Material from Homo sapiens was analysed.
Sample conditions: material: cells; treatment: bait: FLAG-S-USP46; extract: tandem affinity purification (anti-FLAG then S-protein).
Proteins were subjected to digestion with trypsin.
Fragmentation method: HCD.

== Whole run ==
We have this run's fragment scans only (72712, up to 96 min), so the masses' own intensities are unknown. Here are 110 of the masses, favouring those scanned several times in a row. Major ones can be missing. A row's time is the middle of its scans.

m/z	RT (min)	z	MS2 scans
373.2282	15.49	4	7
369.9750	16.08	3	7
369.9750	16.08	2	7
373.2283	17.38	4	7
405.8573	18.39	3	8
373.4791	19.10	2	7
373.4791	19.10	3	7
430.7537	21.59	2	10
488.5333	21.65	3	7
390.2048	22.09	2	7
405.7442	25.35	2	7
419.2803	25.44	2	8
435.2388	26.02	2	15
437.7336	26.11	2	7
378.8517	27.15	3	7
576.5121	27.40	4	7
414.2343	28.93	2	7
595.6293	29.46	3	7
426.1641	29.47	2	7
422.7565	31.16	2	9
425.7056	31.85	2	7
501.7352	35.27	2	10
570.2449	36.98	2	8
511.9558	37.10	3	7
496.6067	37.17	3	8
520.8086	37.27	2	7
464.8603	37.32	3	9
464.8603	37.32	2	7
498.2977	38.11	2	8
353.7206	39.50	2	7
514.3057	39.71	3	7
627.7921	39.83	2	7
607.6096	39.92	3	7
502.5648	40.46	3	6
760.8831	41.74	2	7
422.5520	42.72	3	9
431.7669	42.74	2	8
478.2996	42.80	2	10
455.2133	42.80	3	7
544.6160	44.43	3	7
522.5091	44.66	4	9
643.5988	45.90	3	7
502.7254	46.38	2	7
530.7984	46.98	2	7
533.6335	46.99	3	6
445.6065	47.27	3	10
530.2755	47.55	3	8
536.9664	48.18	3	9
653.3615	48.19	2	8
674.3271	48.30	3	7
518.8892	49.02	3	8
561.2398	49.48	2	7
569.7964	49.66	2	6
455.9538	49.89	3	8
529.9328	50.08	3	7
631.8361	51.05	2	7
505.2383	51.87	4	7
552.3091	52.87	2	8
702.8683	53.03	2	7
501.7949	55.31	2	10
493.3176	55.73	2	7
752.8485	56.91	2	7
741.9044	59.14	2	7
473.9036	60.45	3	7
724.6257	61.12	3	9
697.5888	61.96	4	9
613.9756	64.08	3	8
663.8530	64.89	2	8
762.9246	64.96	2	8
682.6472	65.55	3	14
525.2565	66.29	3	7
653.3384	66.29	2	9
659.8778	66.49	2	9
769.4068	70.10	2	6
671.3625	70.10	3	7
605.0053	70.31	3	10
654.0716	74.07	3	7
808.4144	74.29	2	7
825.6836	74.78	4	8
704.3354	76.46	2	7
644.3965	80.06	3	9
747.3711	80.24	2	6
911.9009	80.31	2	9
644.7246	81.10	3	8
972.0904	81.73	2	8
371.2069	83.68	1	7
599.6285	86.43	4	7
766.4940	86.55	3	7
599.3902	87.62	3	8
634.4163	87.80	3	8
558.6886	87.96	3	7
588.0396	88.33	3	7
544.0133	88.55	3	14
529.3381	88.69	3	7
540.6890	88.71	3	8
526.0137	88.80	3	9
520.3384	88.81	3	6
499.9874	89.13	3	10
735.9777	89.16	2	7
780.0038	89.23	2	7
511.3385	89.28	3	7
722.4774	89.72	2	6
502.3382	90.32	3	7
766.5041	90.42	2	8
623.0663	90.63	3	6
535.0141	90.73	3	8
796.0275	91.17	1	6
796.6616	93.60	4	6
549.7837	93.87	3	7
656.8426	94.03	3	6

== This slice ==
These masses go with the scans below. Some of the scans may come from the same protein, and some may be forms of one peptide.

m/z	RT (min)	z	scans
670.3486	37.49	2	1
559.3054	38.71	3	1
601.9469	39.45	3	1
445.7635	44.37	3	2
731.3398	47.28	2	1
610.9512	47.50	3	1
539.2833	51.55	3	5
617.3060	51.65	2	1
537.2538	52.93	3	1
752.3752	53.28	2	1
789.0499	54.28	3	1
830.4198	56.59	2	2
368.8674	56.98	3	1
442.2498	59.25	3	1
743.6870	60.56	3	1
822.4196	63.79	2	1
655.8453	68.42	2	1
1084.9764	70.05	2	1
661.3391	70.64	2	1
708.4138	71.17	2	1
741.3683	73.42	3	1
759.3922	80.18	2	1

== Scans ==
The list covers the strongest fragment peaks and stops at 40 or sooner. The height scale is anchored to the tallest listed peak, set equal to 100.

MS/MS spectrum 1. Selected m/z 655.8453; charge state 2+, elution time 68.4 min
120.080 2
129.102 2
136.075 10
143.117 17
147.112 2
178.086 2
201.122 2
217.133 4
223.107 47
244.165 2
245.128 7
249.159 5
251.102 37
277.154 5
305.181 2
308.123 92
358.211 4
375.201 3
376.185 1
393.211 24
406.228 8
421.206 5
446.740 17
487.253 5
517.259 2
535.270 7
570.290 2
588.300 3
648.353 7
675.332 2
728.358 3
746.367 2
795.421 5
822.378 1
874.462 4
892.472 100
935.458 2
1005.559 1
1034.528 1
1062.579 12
Assigned peaks:
147.112	y_1 +K
244.165	y_2 +P
822.378	y_7
935.458	y_8 +L
1034.528	y_9 +V
277.154	b_2 +YL
129.102	y_1-H2O
358.211	b_3-H2O
249.159	a_2
120.080	Imm-F
136.075	Imm-Y
Ranked matches: {"YLVLC[Carbamidomethyl]EAAFPK": "likely"}
Source protein: Vesicle-trafficking protein SEC22b (SEC22B, O75396), if the peptide is right

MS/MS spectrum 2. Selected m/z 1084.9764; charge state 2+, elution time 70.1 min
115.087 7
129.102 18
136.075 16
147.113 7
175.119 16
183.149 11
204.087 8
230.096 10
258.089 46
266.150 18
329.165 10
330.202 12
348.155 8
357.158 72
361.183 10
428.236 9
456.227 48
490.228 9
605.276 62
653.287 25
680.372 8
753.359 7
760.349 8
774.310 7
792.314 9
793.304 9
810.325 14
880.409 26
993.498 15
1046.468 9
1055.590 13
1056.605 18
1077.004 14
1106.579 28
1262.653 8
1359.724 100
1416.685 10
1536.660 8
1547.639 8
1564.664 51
Assigned peaks:
605.276	y_5
760.349	b_7
1046.468	b_10 +GTQ
1564.664	b_15
1547.639	b_15-NH3
Ranked matches: {"KLNSSDDGTQGC[Carbamidomethyl]MGLPC[Carbamidomethyl]VVM": "possible"}
Source protein: GTPase NRas (NRAS, P01111), if the peptide is right

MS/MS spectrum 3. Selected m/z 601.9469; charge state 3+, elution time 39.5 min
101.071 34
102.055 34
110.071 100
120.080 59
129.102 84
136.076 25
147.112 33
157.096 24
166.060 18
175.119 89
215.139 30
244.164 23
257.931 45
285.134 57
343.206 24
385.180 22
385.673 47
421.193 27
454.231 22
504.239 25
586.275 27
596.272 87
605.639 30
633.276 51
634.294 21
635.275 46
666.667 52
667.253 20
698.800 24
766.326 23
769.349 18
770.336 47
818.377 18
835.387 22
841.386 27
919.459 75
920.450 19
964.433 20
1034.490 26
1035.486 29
Assigned peaks:
175.119	y_1 +R
504.239	y_4 +EAQ[Deamidated]
633.276	y_5 +E
770.336	y_6 +H
385.673	y_6 2+
841.386	y_7 +A
421.193	y_7 2+
635.275	b_5
835.387	b_7 +LS
1034.490	b_9 +QA
586.275	b_10 2+ +H
818.377	b_7-NH3
596.272	prec-NH3 3+
101.071	Imm-Q
102.055	Imm-E
110.071	Imm-H
120.080	Imm-F
1035.486	b_9 iso1
Ranked matches: {"RFDSELSQAHEEAQ[Deamidated]R": "probable"}
Source protein: Unconventional myosin-XVIIIa (MYO18A, Q92614)

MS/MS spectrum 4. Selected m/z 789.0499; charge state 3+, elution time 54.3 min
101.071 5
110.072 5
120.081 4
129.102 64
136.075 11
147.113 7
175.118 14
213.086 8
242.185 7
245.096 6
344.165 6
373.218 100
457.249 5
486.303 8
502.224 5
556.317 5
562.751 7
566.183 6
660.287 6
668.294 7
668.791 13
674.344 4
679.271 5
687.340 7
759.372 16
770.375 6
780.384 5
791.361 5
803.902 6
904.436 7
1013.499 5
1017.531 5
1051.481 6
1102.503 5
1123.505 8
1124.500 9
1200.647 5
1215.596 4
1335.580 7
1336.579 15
Assigned peaks:
175.118	y_1 +R
373.218	y_3 +PT
486.303	y_4 +L
1051.481	y_9
803.902	y_14 2+
660.287	b_6
502.224	b_9 2+ +VPM[Oxidation]
1102.503	b_10 +V
1215.596	b_11 +L
344.165	internal VPM[Oxidation]
457.249	internal PM[Oxidation]VL
556.317	internal PM[Oxidation]VLV
Ranked matches: {"VKDSDDVPM[Oxidation]VLVGNKC[Trioxidation]DLPTR": "unlikely"}
Source protein: GTPase NRas (NRAS, P01111), if the peptide is right

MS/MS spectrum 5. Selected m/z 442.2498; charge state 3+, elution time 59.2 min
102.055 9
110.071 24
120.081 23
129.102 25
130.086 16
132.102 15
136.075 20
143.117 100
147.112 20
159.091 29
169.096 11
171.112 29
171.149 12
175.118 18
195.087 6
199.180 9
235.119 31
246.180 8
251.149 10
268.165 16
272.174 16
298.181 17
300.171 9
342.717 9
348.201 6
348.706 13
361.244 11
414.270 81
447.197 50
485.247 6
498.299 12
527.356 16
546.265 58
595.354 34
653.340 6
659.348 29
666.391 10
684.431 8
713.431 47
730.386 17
Assigned peaks:
147.112	y_1 +K
361.244	y_3 +LT
498.299	y_4 +H
595.354	y_5 +P
298.181	y_5 2+
666.391	y_6 +A
447.197	b_3 +[Formyl]-RFD
546.265	b_4 +V
659.348	b_5 +L
730.386	b_6 +A
129.102	y_1-H2O
130.086	y_1-NH3
348.201	internal PHL
110.071	Imm-H
120.081	Imm-F
Ranked matches: {"[Formyl]-RFDVLAPHLTK": "likely"}
Source protein: Unconventional myosin-XVIIIa (MYO18A, Q92614), if the peptide is right

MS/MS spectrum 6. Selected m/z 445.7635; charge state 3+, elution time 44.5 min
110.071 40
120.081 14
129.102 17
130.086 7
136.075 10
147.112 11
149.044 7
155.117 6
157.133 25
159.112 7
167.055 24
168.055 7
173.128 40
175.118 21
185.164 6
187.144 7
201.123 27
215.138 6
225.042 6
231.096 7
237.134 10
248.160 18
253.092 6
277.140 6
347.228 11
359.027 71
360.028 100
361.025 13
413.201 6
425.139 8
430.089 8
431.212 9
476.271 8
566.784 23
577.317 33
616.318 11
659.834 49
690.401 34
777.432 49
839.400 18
Assigned peaks: nothing assigned
Ranked matches: no peptide assigned

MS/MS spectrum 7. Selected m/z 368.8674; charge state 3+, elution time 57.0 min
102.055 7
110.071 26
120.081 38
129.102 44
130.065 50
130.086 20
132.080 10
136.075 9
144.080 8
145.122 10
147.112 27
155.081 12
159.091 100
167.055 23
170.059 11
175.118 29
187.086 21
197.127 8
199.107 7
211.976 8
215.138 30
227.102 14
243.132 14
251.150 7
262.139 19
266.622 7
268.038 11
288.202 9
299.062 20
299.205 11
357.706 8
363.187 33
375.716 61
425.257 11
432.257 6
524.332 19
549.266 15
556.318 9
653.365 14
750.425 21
Assigned peaks:
147.112	y_1 +K
262.139	y_2 +D
363.187	y_3 +T
549.266	y_4 +W
299.205	b_3 +KGI
556.318	b_5 +AW
129.102	y_1-H2O
130.086	y_1-NH3
266.622	y_4-NH3 2+
159.091	Imm-W
Ranked matches: {"KGIAWWTDK": "confident"}
Source protein: Cell cycle control protein 50A (TMEM30A, Q9NV96)

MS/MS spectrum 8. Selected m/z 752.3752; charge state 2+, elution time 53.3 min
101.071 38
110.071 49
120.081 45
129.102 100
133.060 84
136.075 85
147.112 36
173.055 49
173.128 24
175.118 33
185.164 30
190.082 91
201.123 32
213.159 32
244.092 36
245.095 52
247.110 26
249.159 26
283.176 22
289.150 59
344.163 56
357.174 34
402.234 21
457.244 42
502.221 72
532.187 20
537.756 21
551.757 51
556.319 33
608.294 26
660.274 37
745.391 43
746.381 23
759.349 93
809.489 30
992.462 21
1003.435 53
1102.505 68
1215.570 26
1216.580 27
Assigned peaks:
133.060	y_1 +N
190.082	y_2 +G
289.150	y_3 +V
402.234	y_4 +L
745.391	y_7 +PM[Oxidation]V
660.274	b_6
759.349	b_7 +V
1003.435	b_9 +PM[Oxidation]
502.221	b_9 2+
1102.505	b_10 +V
551.757	b_10 2+
608.294	b_11 2+ +L
173.055	y_2-NH3
185.164	internal VL-CO
213.159	internal VL
245.095	internal PM[Oxidation]
247.110	internal M[Oxidation]V
344.163	internal VPM[Oxidation]
457.244	internal PM[Oxidation]VL
Ranked matches: {"VKDSDDVPM[Oxidation]VLVGN": "confident"}
Source protein: GTPase NRas (NRAS, P01111) (or a close relative)

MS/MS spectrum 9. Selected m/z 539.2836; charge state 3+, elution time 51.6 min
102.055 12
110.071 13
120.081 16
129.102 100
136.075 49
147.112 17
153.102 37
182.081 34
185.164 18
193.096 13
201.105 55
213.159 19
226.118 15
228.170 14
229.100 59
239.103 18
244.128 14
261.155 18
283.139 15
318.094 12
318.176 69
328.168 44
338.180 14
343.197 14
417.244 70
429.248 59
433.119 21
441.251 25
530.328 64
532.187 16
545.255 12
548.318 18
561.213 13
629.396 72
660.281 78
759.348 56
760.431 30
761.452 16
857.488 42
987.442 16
Against scan 8, this peptide measures about 112.09 Da heavier. The peaks in common include that scan's b_6 and b_7. Shifted by that mass: that scan's y_7 to 857.488 (y_8 here).
Assigned peaks:
147.112	y_1 +K
261.155	y_2 +N
318.176	y_3 +G
417.244	y_4 +V
530.328	y_5 +L
629.396	y_6 +V
760.431	y_7 +M
857.488	y_8 +P
429.248	y_8 2+
228.170	b_2 +VK
343.197	b_3 +D
545.255	b_5 +SD
660.281	b_6 +D
759.348	b_7 +V
987.442	b_9 +PM
129.102	y_1-H2O
244.128	y_2-NH3
185.164	internal VL-CO
201.105	internal PM-CO
213.159	internal VL
229.100	internal PM
318.094	internal DSD
328.168	internal VPM
433.119	internal DSDD
441.251	internal PMVL
Ranked matches: {"VKDSDDVPMVLVGNK": "confident"}
Source protein: GTPase NRas (NRAS, P01111) (or a close relative)

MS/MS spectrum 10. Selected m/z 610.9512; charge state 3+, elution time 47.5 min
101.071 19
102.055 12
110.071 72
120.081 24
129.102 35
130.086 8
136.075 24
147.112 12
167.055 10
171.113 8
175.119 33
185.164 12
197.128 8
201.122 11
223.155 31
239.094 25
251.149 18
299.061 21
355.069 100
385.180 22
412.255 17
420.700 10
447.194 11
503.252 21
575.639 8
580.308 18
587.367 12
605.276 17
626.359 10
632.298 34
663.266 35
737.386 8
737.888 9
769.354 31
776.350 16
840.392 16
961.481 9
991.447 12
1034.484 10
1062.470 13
Assigned peaks:
175.119	y_1 +R
503.252	y_4 +EAQ
632.298	y_5 +E
769.354	y_6 +H
385.180	y_6 2+
840.392	y_7 +A
420.700	y_7 2+
447.194	b_3 +[Formyl]-RFD
663.266	b_5 +SE
776.350	b_6 +L
991.447	b_8 +SQ
1062.470	b_9 +A
1034.484	a_9
605.276	prec-NH3 3+
201.122	internal LS
101.071	Imm-Q
102.055	Imm-E
110.071	Imm-H
120.081	Imm-F
Ranked matches: {"[Formyl]-RFDSELSQAHEEAQR": "likely"}
Source protein: Unconventional myosin-XVIIIa (MYO18A, Q92614), if the peptide is right

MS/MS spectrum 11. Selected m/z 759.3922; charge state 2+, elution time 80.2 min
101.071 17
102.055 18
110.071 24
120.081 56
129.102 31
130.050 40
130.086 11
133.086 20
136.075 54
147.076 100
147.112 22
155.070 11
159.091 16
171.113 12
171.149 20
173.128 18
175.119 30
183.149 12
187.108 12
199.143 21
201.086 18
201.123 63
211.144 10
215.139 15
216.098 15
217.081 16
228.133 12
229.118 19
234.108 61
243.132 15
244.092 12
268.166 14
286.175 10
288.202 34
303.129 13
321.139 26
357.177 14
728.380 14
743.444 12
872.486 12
Assigned peaks:
147.076	y_1 +Q
234.108	y_2 +S
321.139	y_3 +S
199.143	b_2 +VV
286.175	b_3 +S
728.380	b_7
130.050	y_1-NH3
216.098	y_2-H2O
217.081	y_2-NH3
303.129	y_3-H2O
268.166	b_3-H2O
171.149	a_2
357.177	internal LQD
101.071	Imm-Q
102.055	Imm-E
Ranked matches: {"VVSLEAELQDISSQ": "probable"}
Source protein: Unconventional myosin-XVIIIa (MYO18A, Q92614)

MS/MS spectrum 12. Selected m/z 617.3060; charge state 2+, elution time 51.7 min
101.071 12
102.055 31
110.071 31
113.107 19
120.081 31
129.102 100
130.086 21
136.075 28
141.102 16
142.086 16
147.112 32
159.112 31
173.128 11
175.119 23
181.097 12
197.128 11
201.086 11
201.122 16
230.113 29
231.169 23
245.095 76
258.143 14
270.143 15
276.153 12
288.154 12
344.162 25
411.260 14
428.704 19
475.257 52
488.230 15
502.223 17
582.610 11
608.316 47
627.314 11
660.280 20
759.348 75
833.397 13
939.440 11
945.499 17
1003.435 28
Compared with scan 8, this peptide measures about 270.14 Da lighter. The peaks in common include that scan's b_6, b_7, b_9 and b_9 2+. Moved by the same mass: scan 8's y_7 to 475.257 (y_4 here).
Assigned peaks:
231.169	y_2 +VL
475.257	y_4 +PM[Oxidation]
660.280	b_6
759.348	b_7 +V
428.704	b_8 2+ +P
1003.435	b_9 +M[Oxidation]
502.223	b_9 2+
411.260	y_4-CH4SO
939.440	b_9-CH4SO
344.162	internal VPM[Oxidation]
Ranked matches: {"VKDSDDVPM[Oxidation]VL": "likely"}
Source protein: GTPase NRas (NRAS, P01111) (or a close relative), if the peptide is right

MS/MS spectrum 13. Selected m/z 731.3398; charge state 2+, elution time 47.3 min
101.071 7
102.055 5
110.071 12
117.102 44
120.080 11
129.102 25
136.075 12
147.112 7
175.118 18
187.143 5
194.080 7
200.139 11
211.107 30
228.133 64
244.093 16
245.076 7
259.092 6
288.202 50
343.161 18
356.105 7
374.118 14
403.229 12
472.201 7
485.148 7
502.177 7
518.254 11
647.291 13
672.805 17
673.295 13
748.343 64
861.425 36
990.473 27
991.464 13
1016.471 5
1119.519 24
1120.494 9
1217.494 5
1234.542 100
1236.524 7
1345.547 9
Assigned peaks:
175.118	y_1 +R
288.202	y_2 +L
403.229	y_3 +D
518.254	y_4 +D
647.291	y_5 +E
748.343	y_6 +T
861.425	y_7 +I
990.473	y_8 +E
1119.519	y_9 +E
1234.542	y_10 +D
228.133	b_2 +VQ
343.161	b_3 +D
472.201	b_4 +E
672.805	y_11-H2O 2+
673.295	y_11-NH3 2+
211.107	b_2-NH3
200.139	a_2
244.093	internal QD
245.076	internal DE
259.092	internal EE
356.105	internal DEE-H2O
374.118	internal DEE
502.177	internal QDEE
101.071	Imm-Q
102.055	Imm-E
Ranked matches: {"VQDEEITEDDLR": "confident"}
Source protein: Syntaxin-7 (STX7, O15400)

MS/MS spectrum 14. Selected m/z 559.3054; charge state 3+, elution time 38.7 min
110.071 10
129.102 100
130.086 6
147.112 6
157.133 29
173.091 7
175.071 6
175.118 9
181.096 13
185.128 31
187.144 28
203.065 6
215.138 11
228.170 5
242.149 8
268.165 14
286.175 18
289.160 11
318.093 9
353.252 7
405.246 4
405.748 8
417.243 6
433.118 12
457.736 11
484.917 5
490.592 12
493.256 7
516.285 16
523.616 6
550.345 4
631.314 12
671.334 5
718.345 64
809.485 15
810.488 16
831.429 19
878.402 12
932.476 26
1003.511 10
Assigned peaks:
175.118	y_1 +R
289.160	y_2 +N
516.285	y_4 +QV
631.314	y_5 +D
718.345	y_6 +S
831.429	y_7 +L
932.476	y_8 +T
1003.511	y_9 +A
457.736	y_8-H2O 2+
493.256	y_9-H2O 2+
215.138	a_2
268.165	internal LAT-H2O
286.175	internal LAT
Ranked matches: {"ELEGKLATLSDQVNR at M+3": "confident"}
Source protein: Unconventional myosin-XVIIIa (MYO18A, Q92614)

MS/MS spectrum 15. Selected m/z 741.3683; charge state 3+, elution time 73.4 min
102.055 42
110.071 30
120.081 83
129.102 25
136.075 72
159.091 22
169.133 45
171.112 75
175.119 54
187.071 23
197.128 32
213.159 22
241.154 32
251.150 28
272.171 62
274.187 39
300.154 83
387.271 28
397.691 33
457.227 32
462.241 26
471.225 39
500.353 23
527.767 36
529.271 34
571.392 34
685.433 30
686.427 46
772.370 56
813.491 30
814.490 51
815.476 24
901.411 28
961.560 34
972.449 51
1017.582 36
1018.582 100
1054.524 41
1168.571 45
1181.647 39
Assigned peaks:
175.119	y_1 +R
272.171	y_2 +P
529.271	y_5 +AGE
772.370	y_7 +GW
901.411	y_8 +E
972.449	y_9 +A
1168.571	y_11 +PV
251.150	b_2 +LH
397.691	b_6 2+
471.225	b_7 2+ +F
1054.524	b_8 +L
527.767	b_8 2+
102.055	Imm-E
110.071	Imm-H
120.081	Imm-F
159.091	Imm-W
Ranked matches: {"LHFVHC[Carbamidomethyl]FLPVAEGWAGEPR": "confident"}
Source protein: Unconventional myosin-XVIIIa (MYO18A, Q92614)
Probable co-eluting peptide: LGEYGFQNALIVR (2+), giving b_2 171.112, y_2 274.187, b_3 300.154, y_3 387.271, y_4 500.353, y_5 571.392, y_6 685.433, y_7 813.491, y_9 1017.582

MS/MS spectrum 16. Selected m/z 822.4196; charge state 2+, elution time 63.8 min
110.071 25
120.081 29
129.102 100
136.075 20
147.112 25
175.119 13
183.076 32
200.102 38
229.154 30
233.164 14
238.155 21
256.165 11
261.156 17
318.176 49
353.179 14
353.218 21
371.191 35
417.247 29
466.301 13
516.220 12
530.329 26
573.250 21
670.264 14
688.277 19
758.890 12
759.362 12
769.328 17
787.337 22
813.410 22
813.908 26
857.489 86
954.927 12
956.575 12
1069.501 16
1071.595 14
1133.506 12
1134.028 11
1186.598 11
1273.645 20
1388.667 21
Relative to scan 9, the neutral mass is about 28.00 Da heavier. The peaks in common include that scan's y_1, y_2, y_3, y_4, y_5 and y_8. Shifted by that mass: scan 9's b_2 to 256.165, b_3 to 371.191, b_5 to 573.250, b_6 to 688.277, b_7 to 787.337.
Assigned peaks:
147.112	y_1 +K
261.156	y_2 +N
318.176	y_3 +G
417.247	y_4 +V
530.329	y_5 +L
857.489	y_8 +PMV
1071.595	y_10 +DV
1186.598	y_11 +D
1273.645	y_12 +S
1388.667	y_13 +D
758.890	y_14 2+ +K
256.165	b_2 +[Formyl]-VK
371.191	b_3 +D
573.250	b_5 +SD
688.277	b_6 +D
787.337	b_7 +V
129.102	y_1-H2O
238.155	b_2-H2O
353.179	b_3-H2O
670.264	b_6-H2O
769.328	b_7-H2O
813.410	prec-H2O 2+
813.908	prec-NH3 2+
Ranked matches: {"[Formyl]-VKDSDDVPMVLVGNK": "probable"}
Source protein: GTPase NRas (NRAS, P01111) (or a close relative)

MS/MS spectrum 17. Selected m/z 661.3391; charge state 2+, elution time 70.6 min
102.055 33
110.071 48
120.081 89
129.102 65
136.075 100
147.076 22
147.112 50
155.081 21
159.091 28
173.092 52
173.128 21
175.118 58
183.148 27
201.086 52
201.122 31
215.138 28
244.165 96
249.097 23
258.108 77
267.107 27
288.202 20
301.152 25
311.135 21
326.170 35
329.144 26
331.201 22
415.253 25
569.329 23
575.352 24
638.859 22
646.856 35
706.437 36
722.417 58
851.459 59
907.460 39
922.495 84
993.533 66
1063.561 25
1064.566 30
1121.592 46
Assigned peaks:
175.118	y_1 +R
288.202	y_2 +L
575.352	y_5 +SSL
722.417	y_6 +F
851.459	y_7 +E
922.495	y_8 +A
993.533	y_9 +A
1064.566	y_10 +A
1121.592	y_11 +G
201.086	b_2 +AE
258.108	b_3 +G
329.144	b_4 +A
311.135	b_4-H2O
173.092	a_2
301.152	a_4
173.128	internal SL-CO
201.122	internal SL
102.055	Imm-E
120.081	Imm-F
Ranked matches: {"AEGAAAEFSSLLR": "confident"}
Source protein: Solute carrier family 35 member F2 (SLC35F2, Q8IXU6)

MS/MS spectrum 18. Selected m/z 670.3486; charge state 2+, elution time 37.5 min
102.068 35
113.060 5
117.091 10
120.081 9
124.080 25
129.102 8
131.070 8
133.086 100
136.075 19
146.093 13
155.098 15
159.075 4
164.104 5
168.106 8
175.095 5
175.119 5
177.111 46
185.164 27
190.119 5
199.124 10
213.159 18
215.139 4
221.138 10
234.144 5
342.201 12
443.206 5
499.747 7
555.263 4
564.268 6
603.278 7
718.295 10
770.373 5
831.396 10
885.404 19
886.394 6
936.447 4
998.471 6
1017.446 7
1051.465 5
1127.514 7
Assigned peaks:
234.144	y_2 +SK
770.373	y_7
885.404	y_8 +N[Deamidated]
443.206	y_8 2+
499.747	y_9 2+ +I
564.268	y_10 2+ +E
213.159	b_2 +LV
342.201	b_3 +E
129.102	y_1-H2O
555.263	y_10-H2O 2+
185.164	a_2
Ranked matches: {"LVEIN[Deamidated]GHNVESK": "probable"}
Source protein: Unconventional myosin-XVIIIa (MYO18A, Q92614)

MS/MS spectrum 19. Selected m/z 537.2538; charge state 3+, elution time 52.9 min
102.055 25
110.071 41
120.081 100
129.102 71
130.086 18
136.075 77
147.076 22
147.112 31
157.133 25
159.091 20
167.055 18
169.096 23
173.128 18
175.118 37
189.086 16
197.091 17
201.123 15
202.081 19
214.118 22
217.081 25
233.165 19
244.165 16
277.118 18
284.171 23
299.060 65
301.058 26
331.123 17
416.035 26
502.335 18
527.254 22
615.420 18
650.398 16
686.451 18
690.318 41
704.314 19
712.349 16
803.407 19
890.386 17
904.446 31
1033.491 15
Assigned peaks:
147.112	y_1 +K
284.171	y_2 +H
527.254	y_4 +NE
690.318	y_5 +Y
803.407	y_6 +L
904.446	y_7 +T
1033.491	y_8 +E
214.118	b_2 +VN
129.102	y_1-H2O
130.086	y_1-NH3
197.091	b_2-NH3
189.086	internal SE-CO
202.081	internal NS
217.081	internal SE
277.118	internal EF
331.123	internal NSE
102.055	Imm-E
110.071	Imm-H
120.081	Imm-F
136.075	Imm-Y
Ranked matches: {"VNSEFETLYNEHK": "confident"}
Source protein: Dual specificity protein kinase CLK3 (CLK3, P49761)

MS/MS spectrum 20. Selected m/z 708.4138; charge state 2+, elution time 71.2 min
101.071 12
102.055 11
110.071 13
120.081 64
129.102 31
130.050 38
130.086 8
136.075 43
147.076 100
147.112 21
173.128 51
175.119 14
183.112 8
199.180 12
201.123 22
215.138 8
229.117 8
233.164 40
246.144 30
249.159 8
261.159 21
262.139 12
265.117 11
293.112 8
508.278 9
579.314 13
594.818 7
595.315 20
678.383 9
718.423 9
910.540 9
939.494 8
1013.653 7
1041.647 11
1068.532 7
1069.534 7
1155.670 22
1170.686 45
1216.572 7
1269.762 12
Assigned peaks:
147.076	y_1 +Q
246.144	y_2 +V
1155.670	y_10
261.159	b_2 +LF
718.423	b_6
1041.647	b_9 +PLI
1170.686	b_10 +E
1269.762	b_11 +V
130.050	y_1-NH3
229.117	y_2-NH3
910.540	b_8-H2O
233.164	a_2
1013.653	a_9
173.128	internal TV-CO
183.112	internal TV-H2O
201.123	internal TV
101.071	Imm-Q
102.055	Imm-E
120.081	Imm-F
Ranked matches: {"LFTTVRPLIEVQ": "likely"}
Source protein: Unconventional myosin-XVIIIa (MYO18A, Q92614), if the peptide is right

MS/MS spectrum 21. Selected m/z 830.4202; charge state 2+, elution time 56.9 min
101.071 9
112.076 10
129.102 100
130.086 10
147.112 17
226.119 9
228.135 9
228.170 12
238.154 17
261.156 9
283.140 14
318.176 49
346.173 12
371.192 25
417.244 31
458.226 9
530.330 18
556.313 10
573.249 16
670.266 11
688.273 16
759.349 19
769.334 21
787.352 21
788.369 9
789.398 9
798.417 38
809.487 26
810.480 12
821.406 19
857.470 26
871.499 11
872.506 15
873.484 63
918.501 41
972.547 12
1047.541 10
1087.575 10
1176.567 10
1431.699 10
Relative to scan 16, the neutral mass is about 16.00 Da heavier. The peaks in common include that scan's b_5, b_6, b_7, y_1, y_2, y_3, y_4 and y_5. Moved by the same mass: that scan's y_8 to 873.484, y_10 to 1087.575.
Assigned peaks:
147.112	y_1 +K
261.156	y_2 +N
318.176	y_3 +G
417.244	y_4 +V
530.330	y_5 +L
873.484	y_8 +PM[Oxidation]V
972.547	y_9 +V
1087.575	y_10 +D
371.192	b_3 +[Formyl]-VKD
458.226	b_4 +S
573.249	b_5 +D
688.273	b_6 +D
787.352	b_7 +V
129.102	y_1-H2O
130.086	y_1-NH3
809.487	y_8-CH4SO
238.154	b_2-H2O
670.266	b_6-H2O
769.334	b_7-H2O
228.170	a_2
759.349	a_7
798.417	prec-CH4SO 2+
821.406	prec-H2O 2+
556.313	internal PM[Oxidation]VLV
Ranked matches: {"[Formyl]-VKDSDDVPM[Oxidation]VLVGNK": "probable"}
Source protein: GTPase NRas (NRAS, P01111) (or a close relative)

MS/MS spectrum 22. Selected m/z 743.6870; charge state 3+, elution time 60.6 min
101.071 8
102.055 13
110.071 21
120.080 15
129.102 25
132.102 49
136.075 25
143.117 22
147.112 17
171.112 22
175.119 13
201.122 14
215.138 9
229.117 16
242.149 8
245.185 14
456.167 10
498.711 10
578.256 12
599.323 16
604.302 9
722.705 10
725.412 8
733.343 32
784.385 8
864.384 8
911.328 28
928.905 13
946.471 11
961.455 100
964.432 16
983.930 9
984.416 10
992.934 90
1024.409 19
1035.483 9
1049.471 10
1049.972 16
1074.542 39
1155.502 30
Assigned peaks:
132.102	y_1 +L
245.185	y_2 +L
1155.502	y_11
578.256	y_11 2+
604.302	b_6
733.343	b_7 +E
961.455	b_9 +LD
1074.542	b_10 +L
864.384	b_16 2+
928.905	b_17 2+ +E
964.432	b_18 2+ +A
992.934	b_19 2+ +G
1049.471	b_20 2+ +L
120.080	b_2-NH3 2+
983.930	b_19-H2O 2+
984.416	b_19-NH3 2+
143.117	internal GL-CO
171.112	internal GL
201.122	internal LD-CO
229.117	internal LD
242.149	internal AGL
102.055	Imm-E
110.071	Imm-H
1049.972	b_20 2+ iso1
Ranked matches: {"RVSSSSELDLPSGDHC[Carbamidomethyl]EAGLL": "confident"}
Source protein: Unconventional myosin-XVIIIa (MYO18A, Q92614)

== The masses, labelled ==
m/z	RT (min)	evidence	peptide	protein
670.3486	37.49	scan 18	LVEIN[Deamidated]GHNVESK	MYO18A
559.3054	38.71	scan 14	ELEGKLATLSDQVNR at M+3	MYO18A
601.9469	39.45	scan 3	RFDSELSQAHEEAQ[Deamidated]R	MYO18A
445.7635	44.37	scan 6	unknown	-
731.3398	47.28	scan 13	VQDEEITEDDLR	STX7
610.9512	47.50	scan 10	[Formyl]-RFDSELSQAHEEAQR (uncertain)	MYO18A, if the peptide is right
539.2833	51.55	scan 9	VKDSDDVPMVLVGNK	NRAS (or a close relative)
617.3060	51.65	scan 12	VKDSDDVPM[Oxidation]VL (uncertain)	NRAS (or a close relative), if the peptide is right
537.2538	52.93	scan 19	VNSEFETLYNEHK	CLK3
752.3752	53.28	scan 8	VKDSDDVPM[Oxidation]VLVGN	NRAS (or a close relative)
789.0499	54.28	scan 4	VKDSDDVPM[Oxidation]VLVGNKC[Trioxidation]DLPTR (only a guess)	NRAS, if the peptide is right
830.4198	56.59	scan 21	[Formyl]-VKDSDDVPM[Oxidation]VLVGNK	NRAS (or a close relative)
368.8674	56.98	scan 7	KGIAWWTDK	TMEM30A
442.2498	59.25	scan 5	[Formyl]-RFDVLAPHLTK (uncertain)	MYO18A, if the peptide is right
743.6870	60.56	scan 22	RVSSSSELDLPSGDHC[Carbamidomethyl]EAGLL	MYO18A
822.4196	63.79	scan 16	[Formyl]-VKDSDDVPMVLVGNK	NRAS (or a close relative)
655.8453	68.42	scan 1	YLVLC[Carbamidomethyl]EAAFPK (uncertain)	SEC22B, if the peptide is right
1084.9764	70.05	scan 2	KLNSSDDGTQGC[Carbamidomethyl]MGLPC[Carbamidomethyl]VVM (uncertain)	NRAS, if the peptide is right
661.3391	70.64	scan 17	AEGAAAEFSSLLR	SLC35F2
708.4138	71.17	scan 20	LFTTVRPLIEVQ (uncertain)	MYO18A, if the peptide is right
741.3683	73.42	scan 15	LHFVHC[Carbamidomethyl]FLPVAEGWAGEPR	MYO18A
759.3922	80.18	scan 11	VVSLEAELQDISSQ	MYO18A

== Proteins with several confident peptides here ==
- Scans 3, 11, 14, 15, 18 and 22: 6 peptides of Unconventional myosin-XVIIIa (MYO18A, Q92614). These scans cover residues 276-287, 1041-1059, 1065-1085, 1462-1476, 1516-1529 and 1631-1645 of its 2054 residues. Scans 5, 10 and 20 may belong here too.
- Scans 8, 9, 16 and 21: 2 peptides of GTPase NRas (NRAS, P01111). These scans cover residues 103-117 of its 189 residues. Each could also come from a close relative. Scans 2, 4 and 12 may belong here too.